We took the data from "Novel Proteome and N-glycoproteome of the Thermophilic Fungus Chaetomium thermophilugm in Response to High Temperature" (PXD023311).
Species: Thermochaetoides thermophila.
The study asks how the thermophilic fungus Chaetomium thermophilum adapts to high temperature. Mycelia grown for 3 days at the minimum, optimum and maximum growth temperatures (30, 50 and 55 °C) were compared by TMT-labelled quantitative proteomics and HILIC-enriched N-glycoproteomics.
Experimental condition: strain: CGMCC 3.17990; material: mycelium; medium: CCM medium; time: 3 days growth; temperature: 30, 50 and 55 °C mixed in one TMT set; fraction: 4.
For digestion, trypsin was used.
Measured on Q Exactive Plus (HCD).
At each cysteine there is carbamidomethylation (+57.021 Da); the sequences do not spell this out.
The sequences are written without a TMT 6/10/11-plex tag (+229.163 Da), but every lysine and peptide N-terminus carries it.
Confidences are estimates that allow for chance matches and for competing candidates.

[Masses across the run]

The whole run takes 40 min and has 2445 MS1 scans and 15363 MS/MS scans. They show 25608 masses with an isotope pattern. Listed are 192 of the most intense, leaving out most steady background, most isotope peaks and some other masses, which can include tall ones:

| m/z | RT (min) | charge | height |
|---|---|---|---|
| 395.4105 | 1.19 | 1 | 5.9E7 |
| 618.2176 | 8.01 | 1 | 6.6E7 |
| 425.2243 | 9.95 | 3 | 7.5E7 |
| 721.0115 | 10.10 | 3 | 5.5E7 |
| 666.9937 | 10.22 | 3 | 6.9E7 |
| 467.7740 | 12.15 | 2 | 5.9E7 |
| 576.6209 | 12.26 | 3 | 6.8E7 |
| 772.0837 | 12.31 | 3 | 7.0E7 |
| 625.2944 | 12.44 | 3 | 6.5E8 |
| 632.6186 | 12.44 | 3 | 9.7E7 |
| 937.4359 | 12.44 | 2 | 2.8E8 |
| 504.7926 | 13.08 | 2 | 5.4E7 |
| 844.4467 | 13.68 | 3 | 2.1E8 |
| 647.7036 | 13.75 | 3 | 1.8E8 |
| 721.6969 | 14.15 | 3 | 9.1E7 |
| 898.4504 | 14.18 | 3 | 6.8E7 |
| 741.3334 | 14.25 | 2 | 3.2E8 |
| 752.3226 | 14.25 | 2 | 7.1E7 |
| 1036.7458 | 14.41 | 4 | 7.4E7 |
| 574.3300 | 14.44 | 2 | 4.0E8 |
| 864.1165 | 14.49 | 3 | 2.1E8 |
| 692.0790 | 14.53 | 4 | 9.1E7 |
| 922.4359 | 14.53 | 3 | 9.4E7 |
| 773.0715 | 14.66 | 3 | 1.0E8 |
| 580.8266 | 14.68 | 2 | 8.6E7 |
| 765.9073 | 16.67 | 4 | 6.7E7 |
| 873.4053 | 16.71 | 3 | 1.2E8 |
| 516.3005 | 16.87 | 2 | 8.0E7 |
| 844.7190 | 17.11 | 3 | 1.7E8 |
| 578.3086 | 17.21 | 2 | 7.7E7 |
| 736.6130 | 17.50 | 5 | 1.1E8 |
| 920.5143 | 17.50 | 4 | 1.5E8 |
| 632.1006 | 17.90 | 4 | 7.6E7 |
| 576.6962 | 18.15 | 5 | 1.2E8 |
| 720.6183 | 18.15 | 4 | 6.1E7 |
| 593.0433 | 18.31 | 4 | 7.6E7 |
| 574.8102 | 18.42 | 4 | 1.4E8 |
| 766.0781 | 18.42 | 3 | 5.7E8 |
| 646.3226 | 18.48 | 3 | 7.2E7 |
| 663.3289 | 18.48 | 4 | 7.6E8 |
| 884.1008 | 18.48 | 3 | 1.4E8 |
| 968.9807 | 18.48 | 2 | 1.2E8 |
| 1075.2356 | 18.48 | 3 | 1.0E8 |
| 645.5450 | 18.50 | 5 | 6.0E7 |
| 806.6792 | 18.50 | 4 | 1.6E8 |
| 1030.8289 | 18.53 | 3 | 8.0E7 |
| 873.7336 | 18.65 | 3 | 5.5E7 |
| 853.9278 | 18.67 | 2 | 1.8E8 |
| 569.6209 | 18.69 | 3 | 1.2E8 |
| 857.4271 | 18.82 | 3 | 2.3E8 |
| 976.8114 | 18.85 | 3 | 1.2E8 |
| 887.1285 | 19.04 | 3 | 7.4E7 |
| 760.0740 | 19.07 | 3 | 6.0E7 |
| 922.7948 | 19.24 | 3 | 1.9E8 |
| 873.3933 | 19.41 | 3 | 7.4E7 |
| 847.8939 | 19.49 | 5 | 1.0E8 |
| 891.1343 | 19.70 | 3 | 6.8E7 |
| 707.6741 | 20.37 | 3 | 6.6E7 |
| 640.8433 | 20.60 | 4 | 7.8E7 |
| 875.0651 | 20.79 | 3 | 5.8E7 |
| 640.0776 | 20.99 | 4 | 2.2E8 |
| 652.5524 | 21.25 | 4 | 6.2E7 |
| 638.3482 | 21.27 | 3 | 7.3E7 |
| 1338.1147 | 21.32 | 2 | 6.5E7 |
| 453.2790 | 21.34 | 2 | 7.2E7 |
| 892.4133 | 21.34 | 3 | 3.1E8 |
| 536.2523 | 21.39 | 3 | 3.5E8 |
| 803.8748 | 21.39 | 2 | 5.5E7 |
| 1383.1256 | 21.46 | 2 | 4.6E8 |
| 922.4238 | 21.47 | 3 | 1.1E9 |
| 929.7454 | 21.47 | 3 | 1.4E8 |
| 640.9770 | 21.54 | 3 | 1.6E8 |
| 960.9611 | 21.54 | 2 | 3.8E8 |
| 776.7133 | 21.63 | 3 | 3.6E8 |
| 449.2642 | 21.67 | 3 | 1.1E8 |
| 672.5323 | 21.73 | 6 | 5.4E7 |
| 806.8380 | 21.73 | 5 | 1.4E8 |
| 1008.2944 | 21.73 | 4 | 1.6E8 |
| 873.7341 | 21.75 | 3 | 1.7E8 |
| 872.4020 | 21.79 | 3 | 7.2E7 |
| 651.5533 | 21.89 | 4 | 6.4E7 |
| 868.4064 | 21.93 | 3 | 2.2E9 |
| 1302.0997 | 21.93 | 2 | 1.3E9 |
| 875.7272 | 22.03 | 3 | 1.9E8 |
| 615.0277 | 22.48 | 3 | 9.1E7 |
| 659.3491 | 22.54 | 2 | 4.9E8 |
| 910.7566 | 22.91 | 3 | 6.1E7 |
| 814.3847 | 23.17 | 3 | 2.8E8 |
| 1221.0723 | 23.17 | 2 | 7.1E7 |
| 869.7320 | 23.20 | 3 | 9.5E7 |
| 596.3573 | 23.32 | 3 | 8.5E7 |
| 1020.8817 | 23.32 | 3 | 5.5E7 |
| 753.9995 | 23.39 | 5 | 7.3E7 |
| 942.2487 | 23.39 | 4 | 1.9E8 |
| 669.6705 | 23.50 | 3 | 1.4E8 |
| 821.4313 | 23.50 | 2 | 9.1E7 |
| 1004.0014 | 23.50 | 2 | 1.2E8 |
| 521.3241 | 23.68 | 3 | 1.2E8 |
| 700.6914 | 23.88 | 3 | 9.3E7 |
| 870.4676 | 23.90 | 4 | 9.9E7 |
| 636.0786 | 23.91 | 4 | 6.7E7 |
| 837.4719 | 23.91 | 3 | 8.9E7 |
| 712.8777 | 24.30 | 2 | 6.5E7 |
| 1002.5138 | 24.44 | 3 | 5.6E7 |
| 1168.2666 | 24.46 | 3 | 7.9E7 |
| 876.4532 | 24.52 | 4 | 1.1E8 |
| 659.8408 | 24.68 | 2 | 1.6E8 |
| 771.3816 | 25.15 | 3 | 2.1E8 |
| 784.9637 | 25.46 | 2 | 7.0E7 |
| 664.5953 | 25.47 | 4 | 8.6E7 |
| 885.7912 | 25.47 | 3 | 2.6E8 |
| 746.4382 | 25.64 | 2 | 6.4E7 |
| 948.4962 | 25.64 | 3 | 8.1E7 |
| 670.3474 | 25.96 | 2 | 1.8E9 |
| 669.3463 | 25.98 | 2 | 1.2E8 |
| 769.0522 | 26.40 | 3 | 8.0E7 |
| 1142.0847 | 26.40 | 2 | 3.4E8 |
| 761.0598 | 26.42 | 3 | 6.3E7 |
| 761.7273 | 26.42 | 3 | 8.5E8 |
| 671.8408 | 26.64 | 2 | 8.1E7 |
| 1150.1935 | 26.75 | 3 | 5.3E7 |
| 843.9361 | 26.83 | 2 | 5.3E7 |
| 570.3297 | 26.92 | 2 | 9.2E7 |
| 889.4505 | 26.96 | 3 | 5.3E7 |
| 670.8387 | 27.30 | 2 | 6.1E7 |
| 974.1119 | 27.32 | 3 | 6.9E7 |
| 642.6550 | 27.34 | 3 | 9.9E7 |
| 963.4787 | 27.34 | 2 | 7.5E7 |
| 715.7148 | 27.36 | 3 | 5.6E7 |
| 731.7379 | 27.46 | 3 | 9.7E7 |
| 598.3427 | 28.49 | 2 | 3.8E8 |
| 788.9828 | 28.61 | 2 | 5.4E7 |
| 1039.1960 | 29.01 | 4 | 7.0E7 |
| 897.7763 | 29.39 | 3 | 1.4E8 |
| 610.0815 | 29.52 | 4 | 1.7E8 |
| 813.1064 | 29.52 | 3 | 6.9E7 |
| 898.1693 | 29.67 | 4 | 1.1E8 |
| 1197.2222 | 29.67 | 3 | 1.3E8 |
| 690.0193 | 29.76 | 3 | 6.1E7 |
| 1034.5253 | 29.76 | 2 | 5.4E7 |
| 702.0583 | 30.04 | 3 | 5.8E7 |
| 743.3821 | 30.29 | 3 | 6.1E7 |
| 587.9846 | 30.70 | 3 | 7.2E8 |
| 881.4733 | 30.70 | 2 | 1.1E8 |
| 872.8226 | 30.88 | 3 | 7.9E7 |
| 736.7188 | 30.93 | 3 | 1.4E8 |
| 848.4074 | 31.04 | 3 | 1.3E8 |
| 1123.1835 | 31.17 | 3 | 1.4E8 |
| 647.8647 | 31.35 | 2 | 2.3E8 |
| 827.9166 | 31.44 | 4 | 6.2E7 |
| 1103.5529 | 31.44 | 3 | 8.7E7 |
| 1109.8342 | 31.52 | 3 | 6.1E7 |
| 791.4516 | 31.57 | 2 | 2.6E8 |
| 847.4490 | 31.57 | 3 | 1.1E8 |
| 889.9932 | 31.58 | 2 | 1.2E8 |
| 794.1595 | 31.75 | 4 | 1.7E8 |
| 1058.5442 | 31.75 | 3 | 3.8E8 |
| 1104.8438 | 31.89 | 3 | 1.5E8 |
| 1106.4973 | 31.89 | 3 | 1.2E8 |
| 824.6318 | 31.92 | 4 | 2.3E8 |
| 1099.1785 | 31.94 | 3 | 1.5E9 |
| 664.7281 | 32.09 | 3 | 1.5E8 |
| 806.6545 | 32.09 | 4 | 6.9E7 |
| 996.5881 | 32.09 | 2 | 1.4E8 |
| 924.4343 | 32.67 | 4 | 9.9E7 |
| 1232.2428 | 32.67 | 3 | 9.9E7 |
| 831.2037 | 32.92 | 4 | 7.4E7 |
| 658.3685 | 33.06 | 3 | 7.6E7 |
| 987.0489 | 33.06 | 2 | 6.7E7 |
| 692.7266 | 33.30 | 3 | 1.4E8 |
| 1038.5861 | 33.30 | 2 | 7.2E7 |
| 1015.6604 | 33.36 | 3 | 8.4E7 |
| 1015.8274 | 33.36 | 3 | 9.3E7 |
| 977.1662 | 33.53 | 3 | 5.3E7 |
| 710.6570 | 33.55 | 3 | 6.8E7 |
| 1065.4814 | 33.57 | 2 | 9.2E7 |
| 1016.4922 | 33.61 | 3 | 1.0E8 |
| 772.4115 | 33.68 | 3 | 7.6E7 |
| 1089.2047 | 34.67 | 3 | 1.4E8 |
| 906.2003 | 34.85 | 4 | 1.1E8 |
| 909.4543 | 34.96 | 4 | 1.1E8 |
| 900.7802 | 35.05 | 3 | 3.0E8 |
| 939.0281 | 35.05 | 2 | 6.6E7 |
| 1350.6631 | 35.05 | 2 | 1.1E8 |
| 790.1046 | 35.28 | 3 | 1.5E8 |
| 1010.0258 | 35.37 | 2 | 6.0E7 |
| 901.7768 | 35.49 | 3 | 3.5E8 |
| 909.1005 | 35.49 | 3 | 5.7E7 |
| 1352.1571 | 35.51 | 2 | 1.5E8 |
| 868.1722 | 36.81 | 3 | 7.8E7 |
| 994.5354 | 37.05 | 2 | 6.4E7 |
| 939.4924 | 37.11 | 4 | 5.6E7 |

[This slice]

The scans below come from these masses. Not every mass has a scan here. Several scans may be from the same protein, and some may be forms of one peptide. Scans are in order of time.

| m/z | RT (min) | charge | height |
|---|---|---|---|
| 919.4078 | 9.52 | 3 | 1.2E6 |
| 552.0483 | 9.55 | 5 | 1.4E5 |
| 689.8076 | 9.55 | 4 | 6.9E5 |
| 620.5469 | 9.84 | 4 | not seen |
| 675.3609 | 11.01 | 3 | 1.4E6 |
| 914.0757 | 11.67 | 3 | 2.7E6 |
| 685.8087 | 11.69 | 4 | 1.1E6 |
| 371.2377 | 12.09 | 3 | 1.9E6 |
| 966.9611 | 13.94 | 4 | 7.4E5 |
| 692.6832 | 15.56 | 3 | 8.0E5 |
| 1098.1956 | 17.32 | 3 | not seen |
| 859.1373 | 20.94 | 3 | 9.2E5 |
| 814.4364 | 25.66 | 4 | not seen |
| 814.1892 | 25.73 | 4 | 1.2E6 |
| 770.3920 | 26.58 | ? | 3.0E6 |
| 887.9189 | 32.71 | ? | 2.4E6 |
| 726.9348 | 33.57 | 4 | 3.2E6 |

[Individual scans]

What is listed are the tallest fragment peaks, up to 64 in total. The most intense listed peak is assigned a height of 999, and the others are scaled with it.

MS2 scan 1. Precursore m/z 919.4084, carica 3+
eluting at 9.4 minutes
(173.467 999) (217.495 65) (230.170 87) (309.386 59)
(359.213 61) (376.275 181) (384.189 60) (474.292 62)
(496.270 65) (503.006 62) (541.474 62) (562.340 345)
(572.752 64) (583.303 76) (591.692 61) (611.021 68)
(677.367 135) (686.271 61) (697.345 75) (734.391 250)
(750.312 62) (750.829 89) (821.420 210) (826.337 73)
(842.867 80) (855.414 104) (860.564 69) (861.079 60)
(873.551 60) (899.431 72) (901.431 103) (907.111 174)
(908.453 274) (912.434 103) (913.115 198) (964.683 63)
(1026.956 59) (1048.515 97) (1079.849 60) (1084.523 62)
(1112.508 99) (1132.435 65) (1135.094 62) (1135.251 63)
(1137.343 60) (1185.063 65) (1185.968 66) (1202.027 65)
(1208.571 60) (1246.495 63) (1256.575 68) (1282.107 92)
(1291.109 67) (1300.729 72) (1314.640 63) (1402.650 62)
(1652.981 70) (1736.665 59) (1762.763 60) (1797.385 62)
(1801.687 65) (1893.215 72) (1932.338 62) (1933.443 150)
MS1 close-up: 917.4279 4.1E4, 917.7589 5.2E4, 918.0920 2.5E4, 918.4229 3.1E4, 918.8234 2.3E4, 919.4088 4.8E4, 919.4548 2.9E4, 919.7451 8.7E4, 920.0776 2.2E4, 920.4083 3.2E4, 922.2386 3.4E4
Fragment assignments:
376.275  y(1) +K
562.340  y(3) +GE
677.367  y(4) +N[+0.9840]
734.391  y(5) +G
821.420  y(6) +S
908.453  y(7) +S
1112.508  y(9) +GM[+15.9949]
359.213  b(1) +E
496.270  b(2) +H
583.303  b(3) +S
697.345  b(5) +GG
855.414  b(7) +SA
912.434  b(8) +G
750.829  b(16)^2
1048.515  y(9)-CH4SO
230.170  cleaved tag
Peptide matches:
  EHSGGSAGTSGGGGGN[+0.9840]GSGM[+15.9949]SSGN[+0.9840]GEK (90%)

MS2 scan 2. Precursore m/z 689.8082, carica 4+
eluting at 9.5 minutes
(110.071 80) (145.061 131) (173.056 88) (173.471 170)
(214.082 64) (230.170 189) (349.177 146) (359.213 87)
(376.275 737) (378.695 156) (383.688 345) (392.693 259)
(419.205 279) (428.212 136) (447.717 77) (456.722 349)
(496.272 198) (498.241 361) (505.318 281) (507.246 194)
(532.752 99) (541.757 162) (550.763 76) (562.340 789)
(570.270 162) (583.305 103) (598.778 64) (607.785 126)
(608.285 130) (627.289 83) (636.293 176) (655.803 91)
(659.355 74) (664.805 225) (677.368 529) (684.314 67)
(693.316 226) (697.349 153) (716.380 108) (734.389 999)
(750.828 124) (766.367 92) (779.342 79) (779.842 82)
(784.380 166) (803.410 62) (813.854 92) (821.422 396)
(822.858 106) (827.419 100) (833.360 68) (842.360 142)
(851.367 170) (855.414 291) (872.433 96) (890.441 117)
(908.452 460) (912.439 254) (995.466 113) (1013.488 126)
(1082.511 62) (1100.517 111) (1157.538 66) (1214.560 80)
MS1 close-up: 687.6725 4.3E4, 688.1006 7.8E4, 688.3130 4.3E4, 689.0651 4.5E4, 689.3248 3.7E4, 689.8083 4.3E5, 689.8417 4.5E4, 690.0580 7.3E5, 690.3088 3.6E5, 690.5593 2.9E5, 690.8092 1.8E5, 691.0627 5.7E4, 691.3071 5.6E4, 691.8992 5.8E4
Same neutral mass as scan 1, at another charge and at about the same time. The peaks in common include scan 1's b(8), b(16)^2, y(1), y(3), y(4), y(5), y(6) and y(7).
Fragment assignments:
376.275  y(1) +K
505.318  y(2) +E
562.340  y(3) +G
677.368  y(4) +N[+0.9840]
734.389  y(5) +G
821.422  y(6) +S
908.452  y(7) +S
359.213  b(1) +E
496.272  b(2) +H
583.305  b(3) +S
697.349  b(5) +GG
349.177  b(5)^2
784.380  b(6) +S
392.693  b(6)^2
855.414  b(7) +A
428.212  b(7)^2
912.439  b(8) +G
456.722  b(8)^2
1013.488  b(9) +T
507.246  b(9)^2
1100.517  b(10) +S
550.763  b(10)^2
1157.538  b(11) +G
1214.560  b(12) +G
607.785  b(12)^2
636.293  b(13)^2 +G
664.805  b(14)^2 +G
693.316  b(15)^2 +G
750.828  b(16)^2 +N[+0.9840]
779.342  b(17)^2 +G
822.858  b(18)^2 +S
851.367  b(19)^2 +G
659.355  y(4)-H2O
716.380  y(5)-H2O
803.410  y(6)-H2O
890.441  y(7)-H2O
766.367  b(6)-H2O
383.688  b(6)-H2O^2
419.205  b(7)-H2O^2
447.717  b(8)-H2O^2
995.466  b(9)-H2O
498.241  b(9)-H2O^2
1082.511  b(10)-H2O
541.757  b(10)-H2O^2
570.270  b(11)-H2O^2
598.778  b(12)-H2O^2
627.289  b(13)-H2O^2
655.803  b(14)-H2O^2
684.314  b(15)-H2O^2
813.854  b(18)-H2O^2
842.360  b(19)-H2O^2
827.419  a(7)
145.061  internal SG
173.056  internal GN[+0.9840]
110.071  Imm-H
230.170  cleaved tag
608.285  b(12)^2 13C
779.842  b(17)^2 13C
Peptide matches:
  EHSGGSAGTSGGGGGN[+0.9840]GSGM[+15.9949]SSGN[+0.9840]GEK (98%)

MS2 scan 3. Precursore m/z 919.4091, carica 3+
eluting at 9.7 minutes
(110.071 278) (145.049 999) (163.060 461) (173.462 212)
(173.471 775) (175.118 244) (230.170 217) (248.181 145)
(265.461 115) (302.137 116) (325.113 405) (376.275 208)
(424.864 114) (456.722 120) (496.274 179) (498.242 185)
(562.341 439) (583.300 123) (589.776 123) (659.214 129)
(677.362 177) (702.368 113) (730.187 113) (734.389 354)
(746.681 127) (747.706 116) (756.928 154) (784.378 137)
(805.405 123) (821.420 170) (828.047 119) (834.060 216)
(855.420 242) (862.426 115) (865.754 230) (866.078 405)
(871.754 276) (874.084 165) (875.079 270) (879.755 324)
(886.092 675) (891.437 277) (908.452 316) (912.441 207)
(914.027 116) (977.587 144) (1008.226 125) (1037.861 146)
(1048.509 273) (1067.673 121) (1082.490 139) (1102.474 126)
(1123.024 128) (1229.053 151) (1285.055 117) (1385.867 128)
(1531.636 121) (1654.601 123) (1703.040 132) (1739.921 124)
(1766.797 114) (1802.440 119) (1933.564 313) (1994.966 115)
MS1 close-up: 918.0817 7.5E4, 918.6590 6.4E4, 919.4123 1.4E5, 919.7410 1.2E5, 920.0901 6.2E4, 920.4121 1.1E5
Same neutral mass as scan 2, in a different charge state and at about the same time. The peaks in common include scan 2's b(8), b(8)^2, y(1), y(3), y(4), y(5), y(6) and y(7).
Fragment assignments:
376.275  y(1) +K
562.341  y(3) +GE
677.362  y(4) +N[+0.9840]
734.389  y(5) +G
821.420  y(6) +S
908.452  y(7) +S
496.274  b(2) +EH
583.300  b(3) +S
784.378  b(6) +GGS
855.420  b(7) +A
912.441  b(8) +G
456.722  b(8)^2
891.437  y(7)-NH3
1048.509  y(9)-CH4SO
498.242  b(9)-H2O^2
110.071  Imm-H
230.170  cleaved tag
Peptide matches:
  EHSGGSAGTSGGGGGN[+0.9840]GSGM[+15.9949]SSGN[+0.9840]GEK (70%)
  EHSGGSAGTSGGGGGNGSGM[+15.9949]SSGN[+0.9840]GEK via the M+1 peak (10%)
  something unlisted (20%)

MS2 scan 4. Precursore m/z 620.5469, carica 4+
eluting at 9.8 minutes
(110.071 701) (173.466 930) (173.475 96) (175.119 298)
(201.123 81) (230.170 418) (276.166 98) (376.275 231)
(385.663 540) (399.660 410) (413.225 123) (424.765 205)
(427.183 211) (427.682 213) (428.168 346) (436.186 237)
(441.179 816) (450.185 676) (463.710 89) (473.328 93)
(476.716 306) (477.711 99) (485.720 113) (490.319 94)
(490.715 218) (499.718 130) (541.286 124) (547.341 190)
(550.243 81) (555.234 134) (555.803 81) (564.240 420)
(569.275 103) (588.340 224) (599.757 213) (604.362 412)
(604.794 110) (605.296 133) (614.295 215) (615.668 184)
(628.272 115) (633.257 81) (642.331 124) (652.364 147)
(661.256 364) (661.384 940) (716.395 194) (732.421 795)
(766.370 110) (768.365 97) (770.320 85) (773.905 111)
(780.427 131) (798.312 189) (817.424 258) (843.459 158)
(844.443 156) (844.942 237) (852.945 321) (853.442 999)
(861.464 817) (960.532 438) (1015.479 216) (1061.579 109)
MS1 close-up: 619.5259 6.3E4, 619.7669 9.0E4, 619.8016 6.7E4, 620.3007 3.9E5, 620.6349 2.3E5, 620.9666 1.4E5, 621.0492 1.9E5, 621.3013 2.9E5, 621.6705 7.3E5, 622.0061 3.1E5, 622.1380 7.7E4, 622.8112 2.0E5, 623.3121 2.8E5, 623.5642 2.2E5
Fragment assignments:
175.119  y(1) +R
276.166  y(2) +T
413.225  y(3) +H
541.286  y(4) +Q
642.331  y(5) +T
766.370  b(4)
569.275  b(7)^2 +PHH
604.794  b(8)^2 +A
768.365  b(11)^2 +PTE
555.803  b(8)-H3PO4^2
110.071  Imm-H
230.170  cleaved tag
605.296  b(8)^2 13C
Peptide matches:
  S[+79.9663]LQQPHHAPTESSQTQHTR (65%)
  something unlisted (35%)

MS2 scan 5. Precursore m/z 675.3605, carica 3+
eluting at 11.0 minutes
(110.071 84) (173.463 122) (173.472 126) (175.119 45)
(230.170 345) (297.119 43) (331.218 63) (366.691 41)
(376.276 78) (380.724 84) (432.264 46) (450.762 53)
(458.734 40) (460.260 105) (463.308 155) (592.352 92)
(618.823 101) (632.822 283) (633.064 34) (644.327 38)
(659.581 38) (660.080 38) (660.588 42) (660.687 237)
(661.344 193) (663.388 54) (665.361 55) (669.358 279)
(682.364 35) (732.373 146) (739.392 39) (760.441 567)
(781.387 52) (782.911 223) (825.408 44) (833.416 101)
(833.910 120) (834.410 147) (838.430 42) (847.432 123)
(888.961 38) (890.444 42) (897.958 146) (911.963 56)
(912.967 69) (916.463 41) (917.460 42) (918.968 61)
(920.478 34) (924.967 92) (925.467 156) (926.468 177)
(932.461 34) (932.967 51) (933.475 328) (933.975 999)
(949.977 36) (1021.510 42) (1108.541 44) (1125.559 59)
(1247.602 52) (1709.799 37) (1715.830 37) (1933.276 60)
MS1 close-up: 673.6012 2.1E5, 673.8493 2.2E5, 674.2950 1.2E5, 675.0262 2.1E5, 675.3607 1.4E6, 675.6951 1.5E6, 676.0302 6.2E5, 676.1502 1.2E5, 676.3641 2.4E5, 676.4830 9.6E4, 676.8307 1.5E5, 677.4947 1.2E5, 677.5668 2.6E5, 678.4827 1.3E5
Fragment assignments:
376.276  y(1) +K
463.308  y(2) +S
592.352  y(3) +E
663.388  y(4) +A
760.441  y(5) +P
380.724  y(5)^2
739.392  y(12)^2
782.911  y(13)^2 +S
847.432  y(14)^2 +E
331.218  b(1) +T
460.260  b(2) +E
732.373  b(5) +SNA
833.416  b(6) +T
1021.510  b(8) +TS
1108.541  b(9) +S
632.822  b(10)^2 +R
781.387  b(13)^2 +PAE
838.430  y(14)-H2O^2
916.463  b(7)-H2O
1247.602  b(10)-NH3
432.264  a(2)
669.358  p-H2O^3
230.170  cleaved tag
917.460  b(7)-H2O 13C
Peptide matches:
  TESNATTSSRPAESK (99%)

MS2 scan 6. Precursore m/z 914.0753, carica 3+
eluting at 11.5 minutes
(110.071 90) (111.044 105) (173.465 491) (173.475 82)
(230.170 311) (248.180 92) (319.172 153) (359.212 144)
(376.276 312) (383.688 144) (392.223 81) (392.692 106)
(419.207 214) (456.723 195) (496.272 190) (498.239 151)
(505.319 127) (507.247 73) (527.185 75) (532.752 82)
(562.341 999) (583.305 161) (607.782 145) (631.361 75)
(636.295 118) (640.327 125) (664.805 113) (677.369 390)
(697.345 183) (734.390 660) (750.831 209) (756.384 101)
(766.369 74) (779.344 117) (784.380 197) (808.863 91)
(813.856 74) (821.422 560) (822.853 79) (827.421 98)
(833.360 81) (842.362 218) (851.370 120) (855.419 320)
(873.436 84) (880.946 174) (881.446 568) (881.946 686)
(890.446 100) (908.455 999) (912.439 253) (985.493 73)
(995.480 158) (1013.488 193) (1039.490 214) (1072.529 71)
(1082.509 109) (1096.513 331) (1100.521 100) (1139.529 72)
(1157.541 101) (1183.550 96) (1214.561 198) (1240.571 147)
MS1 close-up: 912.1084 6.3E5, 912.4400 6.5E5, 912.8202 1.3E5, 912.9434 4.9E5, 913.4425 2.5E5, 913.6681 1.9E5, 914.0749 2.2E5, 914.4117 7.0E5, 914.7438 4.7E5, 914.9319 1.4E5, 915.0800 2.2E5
Against scan 1, this peptide measures about 16.00 Da lighter. Shared peaks include scan 1's b(8), b(16)^2, y(1), y(3), y(4), y(5), y(6) and y(7). Shifted by that mass: that scan's y(9) to 1096.513.
Fragment assignments:
376.276  y(1) +K
505.319  y(2) +E
562.341  y(3) +G
677.369  y(4) +N[+0.9840]
734.390  y(5) +G
821.422  y(6) +S
908.455  y(7) +S
1039.490  y(8) +M
1096.513  y(9) +G
1183.550  y(10) +S
1240.571  y(11) +G
359.212  b(1) +E
496.272  b(2) +H
583.305  b(3) +S
640.327  b(4) +G
697.345  b(5) +G
784.380  b(6) +S
392.692  b(6)^2
855.419  b(7) +A
912.439  b(8) +G
456.723  b(8)^2
1013.488  b(9) +T
507.247  b(9)^2
1100.521  b(10) +S
1157.541  b(11) +G
1214.561  b(12) +G
607.782  b(12)^2
636.295  b(13)^2 +G
664.805  b(14)^2 +G
750.831  b(16)^2 +GN[+0.9840]
779.344  b(17)^2 +G
822.853  b(18)^2 +S
851.370  b(19)^2 +G
890.446  y(7)-H2O
766.369  b(6)-H2O
383.688  b(6)-H2O^2
419.207  b(7)-H2O^2
995.480  b(9)-H2O
498.239  b(9)-H2O^2
1082.509  b(10)-H2O
1139.529  b(11)-H2O
813.856  b(18)-H2O^2
842.362  b(19)-H2O^2
756.384  a(6)
827.421  a(7)
985.493  a(9)
1072.529  a(10)
110.071  Imm-H
230.170  cleaved tag
Peptide matches:
  EHSGGSAGTSGGGGGN[+0.9840]GSGMSSGN[+0.9840]GEK (98%)

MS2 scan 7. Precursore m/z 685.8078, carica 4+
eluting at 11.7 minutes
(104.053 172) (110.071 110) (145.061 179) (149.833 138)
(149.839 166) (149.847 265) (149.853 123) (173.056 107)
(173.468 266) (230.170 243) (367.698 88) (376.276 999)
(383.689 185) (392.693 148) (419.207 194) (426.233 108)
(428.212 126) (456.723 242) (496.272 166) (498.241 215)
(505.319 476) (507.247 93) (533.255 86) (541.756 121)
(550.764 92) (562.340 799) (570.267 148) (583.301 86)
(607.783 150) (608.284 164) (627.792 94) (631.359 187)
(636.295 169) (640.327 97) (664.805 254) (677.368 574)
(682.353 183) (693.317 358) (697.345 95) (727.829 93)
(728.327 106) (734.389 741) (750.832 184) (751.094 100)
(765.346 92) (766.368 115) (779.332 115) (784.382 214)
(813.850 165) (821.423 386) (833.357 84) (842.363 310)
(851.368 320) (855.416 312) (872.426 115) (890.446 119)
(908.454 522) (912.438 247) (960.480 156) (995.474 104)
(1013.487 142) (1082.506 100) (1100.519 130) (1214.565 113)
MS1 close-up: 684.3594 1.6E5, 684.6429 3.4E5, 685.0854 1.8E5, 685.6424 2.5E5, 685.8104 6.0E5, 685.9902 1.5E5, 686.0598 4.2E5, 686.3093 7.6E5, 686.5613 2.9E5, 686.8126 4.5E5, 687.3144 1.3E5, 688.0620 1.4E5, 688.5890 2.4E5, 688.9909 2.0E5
The same neutral mass as scan 6, at another charge and at about the same time. Recurring here: that scan's b(19)^2, y(1), y(2), y(3), y(4), y(5), y(6) and y(7).
Fragment assignments:
376.276  y(1) +K
505.319  y(2) +E
562.340  y(3) +G
677.368  y(4) +N[+0.9840]
734.389  y(5) +G
367.698  y(5)^2
821.423  y(6) +S
908.454  y(7) +S
496.272  b(2) +EH
583.301  b(3) +S
640.327  b(4) +G
697.345  b(5) +G
784.382  b(6) +S
392.693  b(6)^2
855.416  b(7) +A
428.212  b(7)^2
912.438  b(8) +G
456.723  b(8)^2
1013.487  b(9) +T
507.247  b(9)^2
1100.519  b(10) +S
550.764  b(10)^2
1214.565  b(12) +GG
607.783  b(12)^2
636.295  b(13)^2 +G
664.805  b(14)^2 +G
693.317  b(15)^2 +G
750.832  b(16)^2 +N[+0.9840]
851.368  b(19)^2 +GSG
890.446  y(7)-H2O
766.368  b(6)-H2O
383.689  b(6)-H2O^2
419.207  b(7)-H2O^2
995.474  b(9)-H2O
498.241  b(9)-H2O^2
1082.506  b(10)-H2O
541.756  b(10)-H2O^2
570.267  b(11)-H2O^2
813.850  b(18)-H2O^2
842.363  b(19)-H2O^2
145.061  internal SG
173.056  internal GN[+0.9840]
104.053  Imm-M
110.071  Imm-H
230.170  cleaved tag
608.284  b(12)^2 13C
Peptide matches:
  EHSGGSAGTSGGGGGN[+0.9840]GSGMSSGN[+0.9840]GEK (98%)

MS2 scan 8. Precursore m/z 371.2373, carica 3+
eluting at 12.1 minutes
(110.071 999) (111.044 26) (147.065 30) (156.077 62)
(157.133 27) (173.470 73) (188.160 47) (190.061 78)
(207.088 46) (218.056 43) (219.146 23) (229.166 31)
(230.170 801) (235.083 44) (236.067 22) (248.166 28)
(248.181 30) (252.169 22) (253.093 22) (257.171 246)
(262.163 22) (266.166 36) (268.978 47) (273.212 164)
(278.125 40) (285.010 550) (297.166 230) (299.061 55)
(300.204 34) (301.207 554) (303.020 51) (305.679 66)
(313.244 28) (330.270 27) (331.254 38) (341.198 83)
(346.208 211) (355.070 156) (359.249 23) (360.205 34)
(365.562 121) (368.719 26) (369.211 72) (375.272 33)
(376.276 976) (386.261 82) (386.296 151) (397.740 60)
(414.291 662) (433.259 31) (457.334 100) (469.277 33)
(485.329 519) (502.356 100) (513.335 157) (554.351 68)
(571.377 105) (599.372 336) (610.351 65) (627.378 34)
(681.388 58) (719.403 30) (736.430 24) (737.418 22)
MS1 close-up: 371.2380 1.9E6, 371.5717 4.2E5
Fragment assignments:
376.276  y(1) +K
513.335  y(2) +H
257.171  y(2)^2
301.207  b(1) +A
599.372  b(5)
736.430  b(6) +H
368.719  b(6)^2
359.249  y(1)-NH3
397.740  y(6)-NH3^2
273.212  a(1)
571.377  a(5)
365.562  p-NH3^3
110.071  Imm-H
230.170  cleaved tag
Peptide matches:
  AGGLAHK (65%)
  something unlisted (35%)

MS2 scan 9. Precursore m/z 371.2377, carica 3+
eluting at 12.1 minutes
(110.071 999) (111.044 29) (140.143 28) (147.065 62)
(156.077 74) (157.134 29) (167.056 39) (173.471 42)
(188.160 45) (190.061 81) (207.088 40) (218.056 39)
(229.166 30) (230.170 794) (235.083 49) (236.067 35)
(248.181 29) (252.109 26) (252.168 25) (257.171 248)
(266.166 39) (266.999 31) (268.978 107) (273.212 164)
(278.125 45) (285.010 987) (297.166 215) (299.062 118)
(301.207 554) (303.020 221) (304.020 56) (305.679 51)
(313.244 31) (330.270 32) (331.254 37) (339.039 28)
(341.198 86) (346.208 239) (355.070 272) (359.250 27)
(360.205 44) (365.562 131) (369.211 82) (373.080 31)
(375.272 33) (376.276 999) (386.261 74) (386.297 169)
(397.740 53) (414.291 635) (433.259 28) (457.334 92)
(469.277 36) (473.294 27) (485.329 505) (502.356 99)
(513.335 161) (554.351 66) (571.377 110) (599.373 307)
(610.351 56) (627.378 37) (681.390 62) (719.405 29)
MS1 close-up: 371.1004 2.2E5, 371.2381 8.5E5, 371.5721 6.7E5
Fragment assignments:
376.276  y(1) +K
513.335  y(2) +H
257.171  y(2)^2
301.207  b(1) +A
599.373  b(5)
359.250  y(1)-NH3
397.740  y(6)-NH3^2
273.212  a(1)
571.377  a(5)
365.562  p-NH3^3
110.071  Imm-H
230.170  cleaved tag
Peptide matches:
  AGGLAHK (65%)
  something unlisted (35%)

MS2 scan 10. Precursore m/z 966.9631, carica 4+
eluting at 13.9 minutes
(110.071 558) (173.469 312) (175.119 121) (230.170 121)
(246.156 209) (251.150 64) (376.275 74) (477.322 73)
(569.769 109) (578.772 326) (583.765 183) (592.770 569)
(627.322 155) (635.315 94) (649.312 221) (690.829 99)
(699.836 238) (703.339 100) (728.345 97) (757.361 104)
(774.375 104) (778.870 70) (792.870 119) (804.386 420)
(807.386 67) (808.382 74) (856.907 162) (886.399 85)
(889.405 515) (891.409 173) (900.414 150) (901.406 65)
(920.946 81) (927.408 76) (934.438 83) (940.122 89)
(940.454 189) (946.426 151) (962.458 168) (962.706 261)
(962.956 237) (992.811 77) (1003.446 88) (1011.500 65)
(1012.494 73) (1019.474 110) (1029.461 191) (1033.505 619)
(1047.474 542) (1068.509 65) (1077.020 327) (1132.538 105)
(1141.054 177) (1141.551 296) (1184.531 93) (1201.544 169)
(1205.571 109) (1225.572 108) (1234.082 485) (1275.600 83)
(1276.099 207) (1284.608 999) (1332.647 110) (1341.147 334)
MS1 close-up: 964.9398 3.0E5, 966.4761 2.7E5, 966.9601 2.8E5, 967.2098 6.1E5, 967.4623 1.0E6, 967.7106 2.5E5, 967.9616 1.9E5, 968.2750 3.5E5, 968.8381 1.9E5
Fragment assignments:
175.119  y(1) +R
246.156  y(2) +A
804.386  y(8)
1201.544  y(12)
807.386  y(15)^2 +QQR
920.946  y(17)^2 +QV
1033.505  y(19)^2 +PQ
1077.020  y(20)^2 +S
1141.054  y(21)^2 +Q
1205.571  y(22)^2 +E
1234.082  y(23)^2 +G
1284.608  y(24)^2 +T
1341.147  y(25)^2 +L
940.122  y(26)^3 +H
992.811  y(28)^3 +GT
703.339  b(4)
774.375  b(5) +A
889.405  b(6) +N[+0.9840]
946.426  b(7) +G
1047.474  b(8) +T
1184.531  b(9) +H
592.770  b(9)^2
649.312  b(10)^2 +L
699.836  b(11)^2 +T
728.345  b(12)^2 +G
792.870  b(13)^2 +E
900.414  b(15)^2 +QS
1332.647  b(22)^2
901.406  y(9)-H2O
1068.509  y(20)-NH3^2
1132.538  y(21)-NH3^2
1225.572  y(23)-NH3^2
1275.600  y(24)-H2O^2
1276.099  y(24)-NH3^2
1029.461  b(8)-H2O
583.765  b(9)-H2O^2
690.829  b(11)-H2O^2
891.409  b(15)-H2O^2
1019.474  a(8)
962.458  p-H2O^4
962.706  p-NH3^4
251.150  internal HL
110.071  Imm-H
230.170  cleaved tag
940.454  y(26)^3 13C
962.956  p-NH3^4 13C
1141.551  y(21)^2 13C
Peptide matches:
  ACNQAN[+0.9840]GTHLTGEQSPQQVQQRPNADASSPSEAR (99%)

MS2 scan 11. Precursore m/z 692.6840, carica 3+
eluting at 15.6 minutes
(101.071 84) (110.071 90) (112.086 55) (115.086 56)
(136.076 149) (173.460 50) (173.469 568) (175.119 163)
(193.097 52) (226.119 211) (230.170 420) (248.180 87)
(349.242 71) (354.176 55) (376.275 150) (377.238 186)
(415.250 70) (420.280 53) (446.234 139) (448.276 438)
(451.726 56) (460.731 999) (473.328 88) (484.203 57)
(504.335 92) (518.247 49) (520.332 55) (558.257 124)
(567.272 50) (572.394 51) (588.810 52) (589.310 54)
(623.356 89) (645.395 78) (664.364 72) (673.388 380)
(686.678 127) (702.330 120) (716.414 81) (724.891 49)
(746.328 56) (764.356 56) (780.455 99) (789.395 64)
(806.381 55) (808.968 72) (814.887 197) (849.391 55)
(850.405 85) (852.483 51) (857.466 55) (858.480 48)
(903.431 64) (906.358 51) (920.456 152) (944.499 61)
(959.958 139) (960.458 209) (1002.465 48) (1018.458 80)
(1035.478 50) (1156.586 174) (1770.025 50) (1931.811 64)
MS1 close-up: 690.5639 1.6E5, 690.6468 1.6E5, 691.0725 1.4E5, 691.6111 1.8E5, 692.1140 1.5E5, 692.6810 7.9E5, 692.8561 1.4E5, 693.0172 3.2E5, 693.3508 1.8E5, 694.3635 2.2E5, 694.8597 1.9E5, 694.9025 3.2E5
Fragment assignments:
175.119  y(1) +R
446.234  y(4) +PSS
920.456  y(9)
460.731  y(9)^2
1035.478  y(10) +N[+0.9840]
518.247  y(10)^2
702.330  y(14)^2
814.887  y(16)^2 +PQ
850.405  y(17)^2 +A
567.272  y(17)^3
377.238  b(1) +F
448.276  b(2) +A
673.388  b(4) +PQ
857.466  b(6) +PS
944.499  b(7) +S
1156.586  b(9) +PN[+0.9840]
903.431  y(9)-NH3
451.726  y(9)-H2O^2
1018.458  y(10)-NH3
558.257  y(11)-NH3^2
806.381  y(16)-NH3^2
349.242  a(1)
420.280  a(2)
645.395  a(4)
686.678  p-H2O^3
226.119  internal PQ
484.203  internal PSSPN[+0.9840]
101.071  Imm-Q
112.086  Imm-R-NH3
230.170  cleaved tag
Peptide matches:
  FAPQPSSPN[+0.9840]SSSGRPSSR (99%)

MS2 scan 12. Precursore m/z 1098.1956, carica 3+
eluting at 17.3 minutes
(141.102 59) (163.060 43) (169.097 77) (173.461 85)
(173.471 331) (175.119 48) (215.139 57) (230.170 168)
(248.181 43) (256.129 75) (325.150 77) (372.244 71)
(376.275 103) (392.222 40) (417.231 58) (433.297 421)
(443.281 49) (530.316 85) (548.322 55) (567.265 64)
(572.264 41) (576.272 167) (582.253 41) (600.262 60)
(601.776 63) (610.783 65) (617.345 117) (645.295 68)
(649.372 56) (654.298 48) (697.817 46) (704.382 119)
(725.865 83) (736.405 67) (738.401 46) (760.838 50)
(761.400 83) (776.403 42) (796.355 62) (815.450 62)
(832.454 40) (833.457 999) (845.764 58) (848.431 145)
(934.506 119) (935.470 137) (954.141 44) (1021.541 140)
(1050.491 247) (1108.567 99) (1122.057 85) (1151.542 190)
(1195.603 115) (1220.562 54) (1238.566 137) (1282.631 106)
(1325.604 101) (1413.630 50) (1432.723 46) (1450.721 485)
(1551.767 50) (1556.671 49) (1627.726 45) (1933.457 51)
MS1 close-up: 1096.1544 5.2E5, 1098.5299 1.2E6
Fragment assignments:
376.275  y(1) +K
433.297  y(2) +G
548.322  y(3) +D
649.372  y(4) +T
736.405  y(5) +S
833.457  y(6) +P
417.231  y(6)^2
934.506  y(7) +T
1021.541  y(8) +S
1108.567  y(9) +S
1195.603  y(10) +S
1282.631  y(11) +S
1450.721  y(13) +PA
725.865  y(13)^2
1551.767  y(14) +T
372.244  b(2) +AA
443.281  b(3) +A
530.316  b(4) +S
617.345  b(5) +S
704.382  b(6) +S
761.400  b(7) +G
848.431  b(8) +S
935.470  b(9) +S
1050.491  b(10) +D
1151.542  b(11) +T
1238.566  b(12) +S
1325.604  b(13) +S
1556.671  b(16) +SSG
1627.726  b(17) +A
815.450  y(6)-H2O
1432.723  y(13)-H2O
1220.562  b(12)-H2O
141.102  internal PA-CO
169.097  internal PA
215.139  internal LT
256.129  internal PAS
230.170  cleaved tag
Peptide matches:
  AAASSSGSSDTSSSSGALTPASSSSTPSTDGK via the M+1 peak (99%)

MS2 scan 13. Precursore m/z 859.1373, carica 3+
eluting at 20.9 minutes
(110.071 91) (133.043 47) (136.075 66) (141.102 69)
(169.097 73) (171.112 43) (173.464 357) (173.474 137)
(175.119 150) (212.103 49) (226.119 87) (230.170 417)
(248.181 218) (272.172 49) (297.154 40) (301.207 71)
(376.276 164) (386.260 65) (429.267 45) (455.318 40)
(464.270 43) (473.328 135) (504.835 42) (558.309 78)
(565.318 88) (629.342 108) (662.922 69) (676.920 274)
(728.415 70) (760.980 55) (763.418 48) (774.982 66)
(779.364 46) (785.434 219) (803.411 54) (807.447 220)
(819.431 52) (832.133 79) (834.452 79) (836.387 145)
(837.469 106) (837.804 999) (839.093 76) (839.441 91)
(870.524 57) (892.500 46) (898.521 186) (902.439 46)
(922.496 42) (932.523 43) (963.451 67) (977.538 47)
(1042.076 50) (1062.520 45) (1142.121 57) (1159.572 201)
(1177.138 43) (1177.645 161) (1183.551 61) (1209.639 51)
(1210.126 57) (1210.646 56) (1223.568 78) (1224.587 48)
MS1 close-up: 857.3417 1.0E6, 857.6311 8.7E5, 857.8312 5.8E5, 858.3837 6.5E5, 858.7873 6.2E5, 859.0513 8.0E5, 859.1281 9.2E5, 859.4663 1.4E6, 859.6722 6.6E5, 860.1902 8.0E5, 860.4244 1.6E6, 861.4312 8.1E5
Fragment assignments:
175.119  y(1) +R
779.364  y(8)
1223.568  y(12)
839.441  y(14)^2 +PK
301.207  b(1) +A
429.267  b(2) +Q
558.309  b(3) +E
629.342  b(4) +A
728.415  b(5) +V
785.434  b(6) +G
898.521  b(7) +L
676.920  b(9)^2 +PK
774.982  b(11)^2 +PV
963.451  y(10)-CH4SO
1062.520  y(11)-CH4SO
1159.572  y(12)-CH4SO
807.447  y(14)-CH4SO^2
870.524  a(7)
837.804  p-CH4SO^3
230.170  cleaved tag
Peptide matches:
  AQEAVGLPKPVTM[+15.9949]SASSASNR (99%)

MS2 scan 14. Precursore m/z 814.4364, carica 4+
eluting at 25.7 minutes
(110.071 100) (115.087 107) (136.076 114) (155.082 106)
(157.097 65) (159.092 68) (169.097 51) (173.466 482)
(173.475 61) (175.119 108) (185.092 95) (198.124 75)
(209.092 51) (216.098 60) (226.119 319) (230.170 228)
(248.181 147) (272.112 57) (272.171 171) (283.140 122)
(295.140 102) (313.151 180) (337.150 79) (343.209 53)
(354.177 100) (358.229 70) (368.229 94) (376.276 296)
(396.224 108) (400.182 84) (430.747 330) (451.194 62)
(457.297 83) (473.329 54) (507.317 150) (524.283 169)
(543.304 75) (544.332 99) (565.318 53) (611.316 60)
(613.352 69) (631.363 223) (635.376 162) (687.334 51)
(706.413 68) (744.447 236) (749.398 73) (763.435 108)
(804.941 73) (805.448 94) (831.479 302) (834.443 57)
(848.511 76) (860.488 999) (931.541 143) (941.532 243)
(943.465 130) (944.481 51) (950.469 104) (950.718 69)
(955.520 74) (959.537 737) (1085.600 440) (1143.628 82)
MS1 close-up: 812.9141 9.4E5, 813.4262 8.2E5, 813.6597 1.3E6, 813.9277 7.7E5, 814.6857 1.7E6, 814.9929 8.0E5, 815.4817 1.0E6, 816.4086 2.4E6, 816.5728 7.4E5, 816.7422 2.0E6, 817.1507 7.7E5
Fragment assignments:
376.276  y(1) +K
507.317  y(2) +M
635.376  y(3) +Q
706.413  y(4) +A
763.435  y(5) +G
860.488  y(6) +P
430.747  y(6)^2
1085.600  y(8) +PQ
543.304  y(8)^2
804.941  y(14)^2
358.229  b(1) +Q
457.297  b(2) +V
544.332  b(3) +S
631.363  b(4) +S
744.447  b(5) +L
831.479  b(6) +S
959.537  b(7) +Q
1143.628  b(9) +PS
613.352  b(4)-H2O
941.532  b(7)-H2O
931.541  a(7)
155.082  internal PG
157.097  internal PS-CO
185.092  internal PS
198.124  internal QP-CO
216.098  internal SQ
226.119  internal QP
283.140  internal QPG
295.140  internal SQP-H2O
313.151  internal SQP
354.177  internal QPQ
396.224  internal GIQP
400.182  internal SQPS
524.283  internal PGAGIQ
230.170  cleaved tag
805.448  y(14)^2 13C
Peptide matches:
  QVSSLSQPSQSSLSPGAGIQPQPGAQMK via the M+1 peak (95%)

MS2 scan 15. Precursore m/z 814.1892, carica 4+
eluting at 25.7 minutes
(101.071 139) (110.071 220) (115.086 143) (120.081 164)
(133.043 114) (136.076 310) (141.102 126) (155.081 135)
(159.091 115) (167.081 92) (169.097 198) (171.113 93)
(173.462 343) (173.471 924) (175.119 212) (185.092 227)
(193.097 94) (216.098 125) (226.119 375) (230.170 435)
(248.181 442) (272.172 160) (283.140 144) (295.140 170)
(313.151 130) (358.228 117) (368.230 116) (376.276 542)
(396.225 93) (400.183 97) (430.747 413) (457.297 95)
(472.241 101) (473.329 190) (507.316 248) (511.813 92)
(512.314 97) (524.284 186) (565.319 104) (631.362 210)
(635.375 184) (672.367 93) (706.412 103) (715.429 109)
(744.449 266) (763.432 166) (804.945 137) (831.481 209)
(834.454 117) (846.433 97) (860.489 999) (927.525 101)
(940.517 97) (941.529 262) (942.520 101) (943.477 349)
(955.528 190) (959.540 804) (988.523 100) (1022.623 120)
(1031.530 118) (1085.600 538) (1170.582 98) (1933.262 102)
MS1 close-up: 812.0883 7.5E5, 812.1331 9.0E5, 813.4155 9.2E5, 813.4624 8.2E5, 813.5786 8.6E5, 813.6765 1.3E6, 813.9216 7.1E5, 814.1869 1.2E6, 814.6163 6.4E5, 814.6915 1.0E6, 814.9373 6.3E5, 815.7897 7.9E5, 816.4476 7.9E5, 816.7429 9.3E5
Fragment assignments:
376.276  y(1) +K
507.316  y(2) +M
635.375  y(3) +Q
706.412  y(4) +A
763.432  y(5) +G
860.489  y(6) +P
430.747  y(6)^2
1085.600  y(8) +PQ
804.945  y(14)^2
358.228  b(1) +Q
457.297  b(2) +V
631.362  b(4) +SS
744.449  b(5) +L
831.481  b(6) +S
959.540  b(7) +Q
941.529  b(7)-H2O
942.520  b(7)-NH3
226.119  internal PGA
283.140  internal QPG
295.140  internal SQP-H2O
313.151  internal SQP
396.225  internal GIQP
400.183  internal SQPS
524.284  internal PGAGIQ
101.071  Imm-Q
230.170  cleaved tag
Peptide matches:
  QVSSLSQPSQSSLSPGAGIQPQPGAQMK (99%)

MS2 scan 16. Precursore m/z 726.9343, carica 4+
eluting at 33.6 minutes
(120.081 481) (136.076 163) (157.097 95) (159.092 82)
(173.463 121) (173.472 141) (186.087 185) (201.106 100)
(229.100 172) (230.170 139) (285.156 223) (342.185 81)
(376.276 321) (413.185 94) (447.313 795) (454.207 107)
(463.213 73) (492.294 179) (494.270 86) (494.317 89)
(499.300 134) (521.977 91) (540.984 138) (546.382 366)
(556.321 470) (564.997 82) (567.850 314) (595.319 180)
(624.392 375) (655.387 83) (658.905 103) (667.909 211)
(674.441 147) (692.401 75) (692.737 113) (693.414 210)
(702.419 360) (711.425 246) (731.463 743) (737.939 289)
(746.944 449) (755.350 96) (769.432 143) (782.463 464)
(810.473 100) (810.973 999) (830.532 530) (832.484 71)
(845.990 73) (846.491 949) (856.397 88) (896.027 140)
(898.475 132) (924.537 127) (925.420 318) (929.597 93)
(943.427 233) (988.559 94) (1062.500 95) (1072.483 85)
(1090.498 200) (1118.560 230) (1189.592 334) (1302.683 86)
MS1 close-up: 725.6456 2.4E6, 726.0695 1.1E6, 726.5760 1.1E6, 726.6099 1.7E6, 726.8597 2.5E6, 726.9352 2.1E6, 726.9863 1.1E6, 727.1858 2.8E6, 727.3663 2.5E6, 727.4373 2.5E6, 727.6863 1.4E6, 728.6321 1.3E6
Fragment assignments:
376.276  y(1) +K
447.313  y(2) +A
546.382  y(3) +V
674.441  y(4) +Q
731.463  y(5) +G
830.532  y(6) +V
929.597  y(7) +V
494.317  b(5)^2
567.850  b(6)^2 +F
624.392  b(7)^2 +I
667.909  b(8)^2 +S
711.425  b(9)^2 +S
746.944  b(10)^2 +A
782.463  b(11)^2 +A
810.973  b(12)^2 +G
846.491  b(13)^2 +A
896.027  b(14)^2 +V
924.537  b(15)^2 +G
988.559  b(16)^2 +Q
658.905  b(8)-H2O^2
702.419  b(9)-H2O^2
737.939  b(10)-H2O^2
157.097  internal VG
186.087  internal GQ
285.156  internal VGQ
120.081  Imm-F
230.170  cleaved tag
Peptide matches:
  KGETIFISSAAGAVGQVVGQVAK (99%)

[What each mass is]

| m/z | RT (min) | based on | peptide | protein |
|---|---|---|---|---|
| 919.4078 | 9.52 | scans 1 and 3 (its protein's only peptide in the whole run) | EHSGGSAGTSGGGGGN[+0.9840]GSGM[+15.9949]SSGN[+0.9840]GEK | CCR4-Not complex 3'-5'-exoribonuclease subunit Ccr4 (G0SH31) (rests on one peptide) |
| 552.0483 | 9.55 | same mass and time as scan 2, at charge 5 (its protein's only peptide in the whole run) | EHSGGSAGTSGGGGGN[+0.9840]GSGM[+15.9949]SSGN[+0.9840]GEK | CCR4-Not complex 3'-5'-exoribonuclease subunit Ccr4 (G0SH31) (rests on one peptide) |
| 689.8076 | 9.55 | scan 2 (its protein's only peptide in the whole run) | EHSGGSAGTSGGGGGN[+0.9840]GSGM[+15.9949]SSGN[+0.9840]GEK | CCR4-Not complex 3'-5'-exoribonuclease subunit Ccr4 (G0SH31) (rests on one peptide) |
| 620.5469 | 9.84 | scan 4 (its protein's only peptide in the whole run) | S[+79.9663]LQQPHHAPTESSQTQHTR (uncertain) | Uncharacterized protein (G0RZ92), if the peptide is right (rests on one peptide) |
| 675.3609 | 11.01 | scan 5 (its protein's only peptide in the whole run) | TESNATTSSRPAESK | Uncharacterized protein (G0S9Q0) (rests on one peptide) |
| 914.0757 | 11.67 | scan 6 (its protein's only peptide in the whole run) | EHSGGSAGTSGGGGGN[+0.9840]GSGMSSGN[+0.9840]GEK | CCR4-Not complex 3'-5'-exoribonuclease subunit Ccr4 (G0SH31) (rests on one peptide) |
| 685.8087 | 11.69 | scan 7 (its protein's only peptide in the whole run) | EHSGGSAGTSGGGGGN[+0.9840]GSGMSSGN[+0.9840]GEK | CCR4-Not complex 3'-5'-exoribonuclease subunit Ccr4 (G0SH31) (rests on one peptide) |
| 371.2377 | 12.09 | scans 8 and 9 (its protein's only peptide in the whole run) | AGGLAHK (uncertain) | Phytanoyl-CoA dioxygenase family protein (G0SAQ3), if the peptide is right (rests on one peptide) |
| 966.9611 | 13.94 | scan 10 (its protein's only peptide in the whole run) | ACNQAN[+0.9840]GTHLTGEQSPQQVQQRPNADASSPSEAR | Uncharacterized protein (G0S4S0) (rests on one peptide) |
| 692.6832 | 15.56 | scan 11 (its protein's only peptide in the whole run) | FAPQPSSPN[+0.9840]SSSGRPSSR | Apple domain-containing protein (G0RZT0) (rests on one peptide) |
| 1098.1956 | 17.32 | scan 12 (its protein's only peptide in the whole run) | AAASSSGSSDTSSSSGALTPASSSSTPSTDGK via the M+1 peak | Calcium-dependent cysteine-type endopeptidase-like protein (G0S3K1) (rests on one peptide) |
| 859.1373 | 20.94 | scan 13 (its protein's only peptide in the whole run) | AQEAVGLPKPVTM[+15.9949]SASSASNR | GDP-mannose transporter (G0S534) (rests on one peptide) |
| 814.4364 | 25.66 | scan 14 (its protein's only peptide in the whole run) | QVSSLSQPSQSSLSPGAGIQPQPGAQMK via the M+1 peak | Putative phosphoinositide binding protein (G0S7L6) (rests on one peptide) |
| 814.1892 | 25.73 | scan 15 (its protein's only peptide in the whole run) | QVSSLSQPSQSSLSPGAGIQPQPGAQMK | Putative phosphoinositide binding protein (G0S7L6) (rests on one peptide) |
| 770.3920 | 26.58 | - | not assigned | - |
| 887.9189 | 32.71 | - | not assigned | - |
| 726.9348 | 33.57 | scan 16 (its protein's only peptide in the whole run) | KGETIFISSAAGAVGQVVGQVAK | Dehydrogenase FUB6 (G0SBA4) (rests on one peptide) |